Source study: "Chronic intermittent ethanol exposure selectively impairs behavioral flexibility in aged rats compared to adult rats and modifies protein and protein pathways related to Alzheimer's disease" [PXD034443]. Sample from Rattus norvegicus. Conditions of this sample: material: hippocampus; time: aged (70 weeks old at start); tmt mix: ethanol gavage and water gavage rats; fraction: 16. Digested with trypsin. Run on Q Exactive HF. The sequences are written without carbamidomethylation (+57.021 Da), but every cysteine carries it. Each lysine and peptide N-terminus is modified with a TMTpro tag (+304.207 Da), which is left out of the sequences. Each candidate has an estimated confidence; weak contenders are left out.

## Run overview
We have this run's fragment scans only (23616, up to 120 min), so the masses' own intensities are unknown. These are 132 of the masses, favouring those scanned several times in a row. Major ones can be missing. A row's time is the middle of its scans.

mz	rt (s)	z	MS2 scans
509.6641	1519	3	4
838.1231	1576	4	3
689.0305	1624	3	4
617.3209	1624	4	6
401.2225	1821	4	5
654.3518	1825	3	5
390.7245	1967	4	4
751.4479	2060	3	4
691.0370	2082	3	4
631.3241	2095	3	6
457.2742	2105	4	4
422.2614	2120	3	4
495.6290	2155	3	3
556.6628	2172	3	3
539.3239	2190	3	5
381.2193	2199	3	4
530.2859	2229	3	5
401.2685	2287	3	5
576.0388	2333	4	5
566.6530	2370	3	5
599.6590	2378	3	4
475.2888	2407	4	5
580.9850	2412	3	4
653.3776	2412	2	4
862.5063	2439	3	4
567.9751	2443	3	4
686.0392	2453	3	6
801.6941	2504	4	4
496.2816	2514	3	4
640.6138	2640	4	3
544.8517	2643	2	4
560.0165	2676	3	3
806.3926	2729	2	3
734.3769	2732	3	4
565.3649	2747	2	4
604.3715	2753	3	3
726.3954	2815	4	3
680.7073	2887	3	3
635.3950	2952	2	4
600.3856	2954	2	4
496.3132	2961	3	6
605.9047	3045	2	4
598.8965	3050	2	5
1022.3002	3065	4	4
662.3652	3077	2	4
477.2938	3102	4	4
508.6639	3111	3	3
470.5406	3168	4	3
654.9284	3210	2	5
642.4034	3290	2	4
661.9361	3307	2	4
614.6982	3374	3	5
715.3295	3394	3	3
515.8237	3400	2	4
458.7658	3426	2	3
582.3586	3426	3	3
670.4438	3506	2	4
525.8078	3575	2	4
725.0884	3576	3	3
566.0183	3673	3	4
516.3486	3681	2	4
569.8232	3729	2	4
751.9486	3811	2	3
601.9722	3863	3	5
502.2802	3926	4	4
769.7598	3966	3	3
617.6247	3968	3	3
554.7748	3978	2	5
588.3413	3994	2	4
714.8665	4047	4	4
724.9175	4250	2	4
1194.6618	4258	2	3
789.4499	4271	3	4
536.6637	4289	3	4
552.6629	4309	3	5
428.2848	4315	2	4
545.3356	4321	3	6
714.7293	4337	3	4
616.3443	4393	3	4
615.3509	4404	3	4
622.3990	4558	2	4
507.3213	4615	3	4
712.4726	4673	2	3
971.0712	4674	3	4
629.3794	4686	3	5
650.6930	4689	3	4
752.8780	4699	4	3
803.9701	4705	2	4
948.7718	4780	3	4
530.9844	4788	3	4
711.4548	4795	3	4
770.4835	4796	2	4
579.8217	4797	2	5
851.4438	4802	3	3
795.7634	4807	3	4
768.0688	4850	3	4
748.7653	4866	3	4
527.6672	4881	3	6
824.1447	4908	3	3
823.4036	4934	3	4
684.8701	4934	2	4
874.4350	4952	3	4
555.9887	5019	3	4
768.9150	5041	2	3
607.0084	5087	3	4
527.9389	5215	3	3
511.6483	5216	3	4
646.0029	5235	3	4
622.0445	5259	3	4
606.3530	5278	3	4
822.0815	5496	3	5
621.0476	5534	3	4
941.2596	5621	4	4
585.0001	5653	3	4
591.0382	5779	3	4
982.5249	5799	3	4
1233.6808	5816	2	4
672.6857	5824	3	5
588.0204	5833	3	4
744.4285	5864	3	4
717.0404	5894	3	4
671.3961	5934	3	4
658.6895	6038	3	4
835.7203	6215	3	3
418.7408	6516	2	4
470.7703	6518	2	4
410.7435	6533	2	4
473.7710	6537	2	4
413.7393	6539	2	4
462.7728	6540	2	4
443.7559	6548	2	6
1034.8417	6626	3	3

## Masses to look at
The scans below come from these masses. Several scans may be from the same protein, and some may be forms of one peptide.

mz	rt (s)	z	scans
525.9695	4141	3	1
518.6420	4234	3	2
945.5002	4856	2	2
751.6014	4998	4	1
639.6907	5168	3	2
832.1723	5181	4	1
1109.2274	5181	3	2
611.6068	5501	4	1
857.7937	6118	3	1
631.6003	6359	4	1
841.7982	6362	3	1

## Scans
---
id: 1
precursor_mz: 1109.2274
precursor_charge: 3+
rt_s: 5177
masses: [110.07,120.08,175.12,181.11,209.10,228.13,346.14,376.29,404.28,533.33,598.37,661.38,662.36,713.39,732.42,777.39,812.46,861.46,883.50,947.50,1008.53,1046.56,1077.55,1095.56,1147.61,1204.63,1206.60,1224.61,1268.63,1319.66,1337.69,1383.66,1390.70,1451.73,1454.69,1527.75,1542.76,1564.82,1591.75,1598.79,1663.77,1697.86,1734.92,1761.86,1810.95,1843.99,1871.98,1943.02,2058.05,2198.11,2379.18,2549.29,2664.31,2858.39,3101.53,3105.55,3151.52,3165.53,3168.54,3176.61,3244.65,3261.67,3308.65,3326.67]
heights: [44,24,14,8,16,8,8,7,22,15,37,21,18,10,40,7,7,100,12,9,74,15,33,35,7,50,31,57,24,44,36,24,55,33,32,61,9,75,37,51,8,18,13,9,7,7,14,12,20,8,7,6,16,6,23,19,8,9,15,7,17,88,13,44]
Peptide matches:
1. VEQAEFSELNLVAHADGTYAVDM[+15.9949]QVLR [99%]
What each peak is: 110.07 (imm. H); 120.08 (imm. F); 175.12 (y1); 181.11 (int. AH-CO); 209.10 (int. AH); 228.13 (int. LN); 376.29 (a1); 404.28 (b1); 533.33 (b2); 598.37 (y5-CH4SO); 661.38 (b3); 662.36 (y5); 713.39 (y6-CH4SO); 732.42 (b4); 777.39 (y6); 812.46 (y7-CH4SO); 861.46 (b5); 883.50 (y8-CH4SO); 947.50 (y8); 1008.53 (b6); 1046.56 (y9-CH4SO); 1077.55 (b7-H2O); 1095.56 (b7); 1147.61 (y10-CH4SO); 1204.63 (y11-CH4SO); 1206.60 (b8-H2O); 1224.61 (b8); 1268.63 (y11); 1319.66 (y12-CH4SO); 1337.69 (b9); 1383.66 (y12); 1390.70 (y13-CH4SO); 1451.73 (b10); 1454.69 (y13); 1527.75 (y14-CH4SO); 1564.82 (b11); 1591.75 (y14); 1598.79 (y15-CH4SO); 1697.86 (y16-CH4SO); 1734.92 (b13); 1761.86 (y16); 1810.95 (y17-CH4SO); 1843.99 (a14); 1871.98 (b14); 1943.02 (b15); 2058.05 (b16); 2198.11 (b18-H2O); 2379.18 (b19); 2549.29 (b21); 2664.31 (b22); 2858.39 (y26-CH4SO)

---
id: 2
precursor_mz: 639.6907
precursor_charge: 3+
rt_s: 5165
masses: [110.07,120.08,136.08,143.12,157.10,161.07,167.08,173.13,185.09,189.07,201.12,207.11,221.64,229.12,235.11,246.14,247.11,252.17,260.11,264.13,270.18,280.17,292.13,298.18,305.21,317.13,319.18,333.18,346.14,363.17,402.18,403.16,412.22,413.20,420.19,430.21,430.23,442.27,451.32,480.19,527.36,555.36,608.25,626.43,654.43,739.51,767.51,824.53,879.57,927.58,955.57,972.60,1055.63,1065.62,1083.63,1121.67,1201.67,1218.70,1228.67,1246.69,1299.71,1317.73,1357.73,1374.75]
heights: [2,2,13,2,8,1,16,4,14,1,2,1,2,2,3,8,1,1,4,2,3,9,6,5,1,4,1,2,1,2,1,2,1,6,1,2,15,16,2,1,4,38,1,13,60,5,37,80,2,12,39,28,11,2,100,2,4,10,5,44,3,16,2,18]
Peptide matches:
1. HLVIGMQYAGLPSIN [99%]
What each peak is: 110.07 (imm. H); 136.08 (imm. Y); 157.10 (int. PS-CO); 161.07 (int. GM-CO); 167.08 (int. PS-H2O); 173.13 (int. SI-CO); 185.09 (int. PS); 189.07 (int. GM); 201.12 (int. SI); 207.11 (int. YA-CO); 221.64 (b1 2+); 229.12 (y2-NH3); 235.11 (int. YA); 246.14 (y2); 260.11 (int. MQ); 264.13 (int. QY-CO); 270.18 (int. VIG); 280.17 (int. LPS-H2O); 292.13 (int. QY); 298.18 (int. LPS); 305.21 (whole tag); 317.13 (int. GMQ); 333.18 (y3); 363.17 (int. QYA); 412.22 (y4-H2O); 413.20 (y4-NH3); 420.19 (int. QYAG); 430.21 (int. IGMQ); 430.23 (y4); 442.27 (b1); 480.19 (int. GMQY); 527.36 (a2); 555.36 (b2); 626.43 (a3); 654.43 (b3); 739.51 (a4); 767.51 (b4); 824.53 (b5); 927.58 (a6); 955.57 (b6); 1055.63 (a7); 1065.62 (b7-H2O); 1083.63 (b7); 1218.70 (a8); 1228.67 (b8-H2O); 1246.69 (b8); 1299.71 (b9-H2O); 1317.73 (b9); 1357.73 (b10-NH3); 1374.75 (b10)

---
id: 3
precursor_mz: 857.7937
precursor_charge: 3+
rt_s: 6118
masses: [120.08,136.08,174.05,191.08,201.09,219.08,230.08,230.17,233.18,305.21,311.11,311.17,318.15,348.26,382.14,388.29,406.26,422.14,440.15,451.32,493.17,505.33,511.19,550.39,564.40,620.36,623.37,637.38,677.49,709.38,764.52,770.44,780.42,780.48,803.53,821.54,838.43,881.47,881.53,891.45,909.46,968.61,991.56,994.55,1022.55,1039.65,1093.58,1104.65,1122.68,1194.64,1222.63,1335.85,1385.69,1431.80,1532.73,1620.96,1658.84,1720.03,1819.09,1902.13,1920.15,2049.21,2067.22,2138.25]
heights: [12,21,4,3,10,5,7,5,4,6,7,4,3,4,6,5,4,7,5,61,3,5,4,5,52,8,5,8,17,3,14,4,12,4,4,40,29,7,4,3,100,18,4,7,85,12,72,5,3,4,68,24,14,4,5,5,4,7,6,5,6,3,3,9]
Peptide matches:
1. TVDW[+31.9898]ALAEYM[+15.9949]AFGSLLK [90%]
What each peak is: 120.08 (imm. F); 136.08 (imm. Y); 191.08 (int. M[+15.9949]A-CO); 201.09 (int. AE); 219.08 (int. M[+15.9949]A); 305.21 (whole tag); 311.11 (int. YM[+15.9949]); 382.14 (int. YM[+15.9949]A); 406.26 (b1); 422.14 (int. EYM[+15.9949]-H2O); 440.15 (int. EYM[+15.9949]); 451.32 (y1); 505.33 (b2); 511.19 (int. AEYM[+15.9949]); 564.40 (y2); 620.36 (b3); 677.49 (y3); 764.52 (y4); 803.53 (y5-H2O); 821.54 (y5); 838.43 (b4); 881.47 (a5); 891.45 (b5-H2O); 909.46 (b5); 968.61 (y6); 994.55 (a6); 1022.55 (b6); 1039.65 (y7); 1093.58 (b7); 1122.68 (y8-CH4SO); 1194.64 (a8); 1222.63 (b8); 1385.69 (b9); 1532.73 (b10)

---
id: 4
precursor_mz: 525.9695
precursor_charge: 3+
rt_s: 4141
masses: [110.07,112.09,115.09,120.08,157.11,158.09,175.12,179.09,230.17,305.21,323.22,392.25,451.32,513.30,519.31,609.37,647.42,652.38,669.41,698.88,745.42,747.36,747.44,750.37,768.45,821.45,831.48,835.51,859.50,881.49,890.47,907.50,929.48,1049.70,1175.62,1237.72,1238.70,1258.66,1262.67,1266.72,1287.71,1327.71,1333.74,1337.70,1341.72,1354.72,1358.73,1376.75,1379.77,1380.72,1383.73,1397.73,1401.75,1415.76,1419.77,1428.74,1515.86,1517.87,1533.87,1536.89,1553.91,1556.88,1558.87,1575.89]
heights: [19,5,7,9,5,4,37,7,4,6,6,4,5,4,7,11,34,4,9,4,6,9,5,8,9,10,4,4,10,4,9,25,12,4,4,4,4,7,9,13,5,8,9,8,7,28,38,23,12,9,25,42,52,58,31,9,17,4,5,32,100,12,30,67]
Peptide matches:
1. SFRPDFVLIR with a sodium ion in place of a proton (+21.982 Da); the site is not settled [40%]
2. none of these [60%]
What each peak is: 112.09 (imm. R-NH3); 120.08 (imm. F); 157.11 (y1-H2O); 158.09 (y1-NH3); 175.12 (y1); 305.21 (whole tag); 392.25 (b1); 647.42 (y5); 881.49 (y7); 929.48 (b5); 1175.62 (b7); 1575.89 (precursor)

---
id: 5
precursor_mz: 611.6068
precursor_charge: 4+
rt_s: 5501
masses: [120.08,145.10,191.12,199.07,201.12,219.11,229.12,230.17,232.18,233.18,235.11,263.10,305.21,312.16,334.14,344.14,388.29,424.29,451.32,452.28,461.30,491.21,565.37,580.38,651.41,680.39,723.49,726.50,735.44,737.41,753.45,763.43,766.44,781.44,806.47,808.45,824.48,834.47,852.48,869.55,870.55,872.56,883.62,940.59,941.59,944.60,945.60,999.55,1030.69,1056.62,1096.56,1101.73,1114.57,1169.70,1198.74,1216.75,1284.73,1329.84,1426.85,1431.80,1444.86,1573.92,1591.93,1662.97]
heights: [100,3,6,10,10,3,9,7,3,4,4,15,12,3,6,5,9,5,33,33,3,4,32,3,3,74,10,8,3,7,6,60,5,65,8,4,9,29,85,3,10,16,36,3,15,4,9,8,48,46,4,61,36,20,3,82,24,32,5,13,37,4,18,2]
Peptide matches:
1. FLDTAFDLDAFKK [99%]
What each peak is: 120.08 (imm. F); 191.12 (int. AF-CO); 201.12 (int. LD-CO); 219.11 (int. AF); 229.12 (int. LD); 235.11 (int. FD-CO); 263.10 (int. FD); 305.21 (whole tag); 334.14 (int. AFD); 344.14 (int. DLD); 424.29 (a1); 451.32 (y1); 452.28 (b1); 491.21 (int. FDLD); 565.37 (b2); 580.38 (int. FK); 651.41 (int. AFK); 680.39 (b3); 753.45 (a4); 763.43 (b4-H2O); 766.44 (int. DAFK); 781.44 (b4); 824.48 (a5); 834.47 (b5-H2O); 852.48 (b5); 883.62 (y2); 999.55 (b6); 1030.69 (y3); 1096.56 (b7-H2O); 1101.73 (y4); 1114.57 (b7); 1198.74 (y5-H2O); 1216.75 (y5); 1329.84 (y6); 1426.85 (y7-H2O); 1444.86 (y7); 1573.92 (y8-H2O); 1591.93 (y8); 1662.97 (y9)

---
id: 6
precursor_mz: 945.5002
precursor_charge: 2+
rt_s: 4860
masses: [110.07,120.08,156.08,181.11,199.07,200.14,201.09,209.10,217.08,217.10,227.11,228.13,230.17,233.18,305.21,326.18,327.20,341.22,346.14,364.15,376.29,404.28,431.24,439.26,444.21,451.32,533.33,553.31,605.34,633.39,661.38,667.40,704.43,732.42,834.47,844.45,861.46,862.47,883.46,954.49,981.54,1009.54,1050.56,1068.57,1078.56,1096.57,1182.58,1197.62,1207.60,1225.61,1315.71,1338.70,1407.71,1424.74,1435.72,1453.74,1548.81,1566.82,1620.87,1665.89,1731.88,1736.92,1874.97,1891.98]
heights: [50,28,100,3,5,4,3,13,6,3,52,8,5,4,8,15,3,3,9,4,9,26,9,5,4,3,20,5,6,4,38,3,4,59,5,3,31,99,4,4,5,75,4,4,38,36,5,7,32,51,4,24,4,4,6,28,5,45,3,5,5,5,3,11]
Against scan 1, this peptide measures about 1435.67 Da lighter. The peaks in common include scan 1's b1, b2, b3, b4 and b5. Moved by the same mass: scan 1's y14 to 156.08 (y1 here), y16 to 326.18 (y3 here).
Peptide matches:
1. VEQAEFSELNLVAH [99%]
What each peak is: 110.07 (imm. H); 120.08 (imm. F); 156.08 (y1); 199.07 (int. SE-H2O); 200.14 (int. LN-CO); 201.09 (int. AE); 209.10 (y2-H2O); 217.08 (int. SE); 227.11 (y2); 228.13 (int. LN); 305.21 (whole tag); 326.18 (y3); 327.20 (int. NLV); 341.22 (int. LNL); 346.14 (int. EFS-H2O); 364.15 (int. EFS); 376.29 (a1); 404.28 (b1); 439.26 (y4); 444.21 (int. SELN); 533.33 (b2); 553.31 (y5); 633.39 (a3); 661.38 (b3); 704.43 (a4); 732.42 (b4); 844.45 (b5-NH3); 861.46 (b5)

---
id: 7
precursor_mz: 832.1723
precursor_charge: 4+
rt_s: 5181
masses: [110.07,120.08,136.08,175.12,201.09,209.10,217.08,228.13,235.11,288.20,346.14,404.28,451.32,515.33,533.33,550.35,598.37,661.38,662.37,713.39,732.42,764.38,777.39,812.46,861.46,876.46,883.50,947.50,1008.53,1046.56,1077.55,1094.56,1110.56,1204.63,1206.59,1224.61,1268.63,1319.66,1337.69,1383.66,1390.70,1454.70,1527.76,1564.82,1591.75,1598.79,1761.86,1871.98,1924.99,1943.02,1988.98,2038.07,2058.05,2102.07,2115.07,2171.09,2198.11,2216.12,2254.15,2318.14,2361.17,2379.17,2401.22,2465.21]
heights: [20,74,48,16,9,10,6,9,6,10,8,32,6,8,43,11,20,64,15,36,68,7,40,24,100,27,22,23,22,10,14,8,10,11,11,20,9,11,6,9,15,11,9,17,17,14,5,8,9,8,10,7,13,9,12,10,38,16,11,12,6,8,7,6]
Same neutral mass as scan 1, at another charge and at about the same time. The peaks in common include that scan's y5, y6, y8, y11, y12, y13, y14 and y16.
Peptide matches:
1. VEQAEFSELNLVAHADGTYAVDM[+15.9949]QVLR [99%]
What each peak is: 110.07 (imm. H); 120.08 (imm. F); 136.08 (imm. Y); 175.12 (y1); 201.09 (int. AE); 209.10 (int. AH); 217.08 (int. SE); 228.13 (int. LN); 235.11 (int. FS); 288.20 (y2); 404.28 (b1); 515.33 (y4); 533.33 (b2); 598.37 (y5-CH4SO); 661.38 (b3); 662.37 (y5); 713.39 (y6-CH4SO); 732.42 (b4); 777.39 (y6); 812.46 (y7-CH4SO); 861.46 (b5); 876.46 (y7); 883.50 (y8-CH4SO); 947.50 (y8); 1008.53 (b6); 1046.56 (y9-CH4SO); 1077.55 (b7-H2O); 1110.56 (y9); 1204.63 (y11-CH4SO); 1206.59 (b8-H2O); 1224.61 (b8); 1268.63 (y11); 1319.66 (y12-CH4SO); 1337.69 (b9); 1383.66 (y12); 1390.70 (y13-CH4SO); 1454.70 (y13); 1527.76 (y14-CH4SO); 1564.82 (b11); 1591.75 (y14); 1598.79 (y15-CH4SO); 1761.86 (y16); 1871.98 (b14); 1924.99 (y18-CH4SO); 1943.02 (b15); 1988.98 (y18); 2038.07 (y19-CH4SO); 2058.05 (b16); 2102.07 (y19); 2115.07 (b17); 2198.11 (b18-H2O); 2216.12 (b18); 2254.15 (y21-CH4SO); 2318.14 (y21); 2361.17 (b19-H2O); 2379.17 (b19); 2401.22 (y22-CH4SO); 2465.21 (y22)

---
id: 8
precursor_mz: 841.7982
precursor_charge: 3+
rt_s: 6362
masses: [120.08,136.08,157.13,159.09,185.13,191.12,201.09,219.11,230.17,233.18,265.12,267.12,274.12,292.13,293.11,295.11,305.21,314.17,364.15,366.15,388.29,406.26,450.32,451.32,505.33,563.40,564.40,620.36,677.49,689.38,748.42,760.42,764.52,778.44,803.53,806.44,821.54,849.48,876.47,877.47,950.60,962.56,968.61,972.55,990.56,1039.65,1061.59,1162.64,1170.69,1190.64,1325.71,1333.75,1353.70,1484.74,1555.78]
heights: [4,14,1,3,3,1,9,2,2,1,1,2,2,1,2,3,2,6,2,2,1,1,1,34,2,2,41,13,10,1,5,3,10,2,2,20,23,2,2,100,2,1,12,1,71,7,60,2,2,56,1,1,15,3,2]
Against scan 3, this peptide measures about 47.99 Da lighter. Recurring here: scan 3's b3, y1, y2, y3, y4, y5, y6 and y7. Moved by the same mass: scan 3's b10 to 1484.74.
Peptide matches:
1. TVDWALAEYMAFGSLLK [99%]
What each peak is: 120.08 (imm. F); 136.08 (imm. Y); 157.13 (int. AL-CO); 159.09 (imm. W); 185.13 (int. AL); 191.12 (int. AF-CO); 201.09 (int. AE); 219.11 (int. AF); 265.12 (int. EY-CO); 267.12 (int. YM-CO); 274.12 (int. FGS-H2O); 292.13 (int. FGS); 293.11 (int. EY); 295.11 (int. YM); 305.21 (whole tag); 314.17 (int. LAE); 364.15 (int. AEY); 366.15 (int. YMA); 406.26 (b1); 451.32 (y1); 505.33 (b2); 564.40 (y2); 620.36 (b3); 677.49 (y3); 764.52 (y4); 778.44 (a4); 803.53 (y5-H2O); 806.44 (b4); 821.54 (y5); 849.48 (a5); 877.47 (b5); 950.60 (y6-H2O); 962.56 (a6); 968.61 (y6); 972.55 (b6-H2O); 990.56 (b6); 1039.65 (y7); 1061.59 (b7); 1162.64 (a8); 1170.69 (y8); 1190.64 (b8); 1325.71 (a9); 1333.75 (y9); 1353.70 (b9); 1484.74 (b10); 1555.78 (b11)

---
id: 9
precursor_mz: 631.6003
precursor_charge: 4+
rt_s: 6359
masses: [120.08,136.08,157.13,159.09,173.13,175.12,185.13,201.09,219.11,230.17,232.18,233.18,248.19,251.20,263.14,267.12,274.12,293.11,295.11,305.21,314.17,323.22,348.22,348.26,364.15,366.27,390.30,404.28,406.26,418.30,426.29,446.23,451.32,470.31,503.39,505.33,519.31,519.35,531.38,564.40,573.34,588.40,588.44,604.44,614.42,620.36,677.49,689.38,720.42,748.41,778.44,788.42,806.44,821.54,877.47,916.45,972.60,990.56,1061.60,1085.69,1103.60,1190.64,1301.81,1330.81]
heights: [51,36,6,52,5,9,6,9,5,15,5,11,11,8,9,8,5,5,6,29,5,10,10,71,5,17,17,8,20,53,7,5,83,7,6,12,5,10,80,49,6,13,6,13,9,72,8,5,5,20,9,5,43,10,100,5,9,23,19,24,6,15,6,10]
The same neutral mass as scan 8, in a different charge state and at about the same time. The peaks in common include that scan's b5, b6, b7, b8, y1, y2, y3 and y5.
Peptide matches:
1. TVDWALAEYMAFGSLLK [99%]
What each peak is: 120.08 (imm. F); 136.08 (imm. Y); 157.13 (int. AL-CO); 159.09 (imm. W); 185.13 (int. AL); 201.09 (int. AE); 219.11 (int. AF); 267.12 (int. YM-CO); 293.11 (int. EY); 295.11 (int. YM); 305.21 (whole tag); 314.17 (int. LAE); 364.15 (int. AEY); 406.26 (b1); 451.32 (y1); 505.33 (b2); 564.40 (y2); 620.36 (b3); 677.49 (y3); 778.44 (a4); 788.42 (b4-H2O); 806.44 (b4); 821.54 (y5); 877.47 (b5); 990.56 (b6); 1061.60 (b7); 1190.64 (b8)

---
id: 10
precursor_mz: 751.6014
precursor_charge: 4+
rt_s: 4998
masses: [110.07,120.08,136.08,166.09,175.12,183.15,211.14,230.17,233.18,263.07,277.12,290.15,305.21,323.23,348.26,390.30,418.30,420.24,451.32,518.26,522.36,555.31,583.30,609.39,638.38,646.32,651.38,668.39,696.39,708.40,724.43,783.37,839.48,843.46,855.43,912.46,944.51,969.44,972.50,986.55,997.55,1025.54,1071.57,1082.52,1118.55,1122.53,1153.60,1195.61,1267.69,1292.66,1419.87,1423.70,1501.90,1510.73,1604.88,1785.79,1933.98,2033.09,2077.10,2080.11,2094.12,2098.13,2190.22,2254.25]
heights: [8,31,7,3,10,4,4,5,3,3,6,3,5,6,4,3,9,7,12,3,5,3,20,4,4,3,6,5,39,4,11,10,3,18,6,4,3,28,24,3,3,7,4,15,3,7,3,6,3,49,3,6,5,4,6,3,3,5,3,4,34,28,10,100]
Peptide matches:
1. DYIFEVM[+15.9949]DCSMPLIGEHQVEDR [99%]
What each peak is: 110.07 (imm. H); 120.08 (imm. F); 136.08 (imm. Y); 175.12 (y1); 183.15 (int. PL-CO); 211.14 (int. PL); 263.07 (int. M[+15.9949]D); 277.12 (int. FE); 290.15 (y2); 305.21 (whole tag); 420.24 (b1); 518.26 (y4); 555.31 (a2); 583.30 (b2); 646.32 (y5); 668.39 (a3); 696.39 (b3); 783.37 (y6); 843.46 (b4); 944.51 (a5); 969.44 (y8); 972.50 (b5); 1071.57 (b6); 1082.52 (y9); 1195.61 (y10); 1292.66 (y11); 1423.70 (y12); 1510.73 (y13); 1785.79 (y15)

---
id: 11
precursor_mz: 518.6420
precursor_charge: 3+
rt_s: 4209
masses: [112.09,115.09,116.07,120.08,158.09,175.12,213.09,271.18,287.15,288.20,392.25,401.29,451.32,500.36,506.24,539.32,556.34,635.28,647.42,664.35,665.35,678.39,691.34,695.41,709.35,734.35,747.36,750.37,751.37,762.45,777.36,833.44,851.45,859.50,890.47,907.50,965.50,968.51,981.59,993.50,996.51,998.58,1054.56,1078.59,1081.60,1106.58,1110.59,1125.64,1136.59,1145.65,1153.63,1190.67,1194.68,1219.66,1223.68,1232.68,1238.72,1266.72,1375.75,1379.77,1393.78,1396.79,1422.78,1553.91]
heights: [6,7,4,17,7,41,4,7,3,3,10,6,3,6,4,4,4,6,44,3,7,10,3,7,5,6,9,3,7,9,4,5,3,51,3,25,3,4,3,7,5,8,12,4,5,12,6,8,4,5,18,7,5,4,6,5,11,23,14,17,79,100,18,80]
Peptide matches:
1. SFRPDFVLIR [99%]
What each peak is: 112.09 (imm. R-NH3); 120.08 (imm. F); 158.09 (y1-NH3); 175.12 (y1); 271.18 (y2-NH3); 288.20 (y2); 392.25 (b1); 401.29 (y3); 500.36 (y4); 539.32 (b2); 647.42 (y5); 678.39 (b3-NH3); 695.41 (b3); 762.45 (y6); 859.50 (y7); 890.47 (b5-NH3); 907.50 (b5); 998.58 (y8-NH3); 1054.56 (b6); 1125.64 (a7); 1145.65 (y9-NH3); 1153.63 (b7); 1238.72 (a8); 1266.72 (b8); 1553.91 (precursor)

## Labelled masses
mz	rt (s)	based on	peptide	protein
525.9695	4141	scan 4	SFRPDFVLIR + a sodium ion in place of a proton (+21.982 Da) (site open) (only a guess)	Syn2, if the peptide is right
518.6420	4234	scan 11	SFRPDFVLIR	Syn2
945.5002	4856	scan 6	VEQAEFSELNLVAH	Syn2
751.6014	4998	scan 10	DYIFEVM[+15.9949]DCSMPLIGEHQVEDR	Syn2
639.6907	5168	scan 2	HLVIGMQYAGLPSIN	Syn2
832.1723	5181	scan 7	VEQAEFSELNLVAHADGTYAVDM[+15.9949]QVLR	Syn2
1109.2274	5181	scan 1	VEQAEFSELNLVAHADGTYAVDM[+15.9949]QVLR	Syn2
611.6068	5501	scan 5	FLDTAFDLDAFKK	Ogdh
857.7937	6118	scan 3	TVDW[+31.9898]ALAEYM[+15.9949]AFGSLLK	Ogdh (or a close relative)
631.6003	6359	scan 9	TVDWALAEYMAFGSLLK	Ogdh (or a close relative)
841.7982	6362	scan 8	TVDWALAEYMAFGSLLK	Ogdh (or a close relative)

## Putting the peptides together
- Scans 1, 2, 6, 7, 10 and 11: 5 peptides of Synapsin-2 (Syn2, Q63537). These scans cover residues 144-170, 178-187, 201-215 and 383-404 of its 586 residues. Scan 4 may belong here too.
- Scans 3, 5, 8 and 9: 2 peptides of 2-oxoglutarate dehydrogenase complex component E1 (Ogdh, Q5XI78). These scans cover residues 650-666 and 1009-1021 of its 1023 residues. 1 of the peptides could also come from a close relative.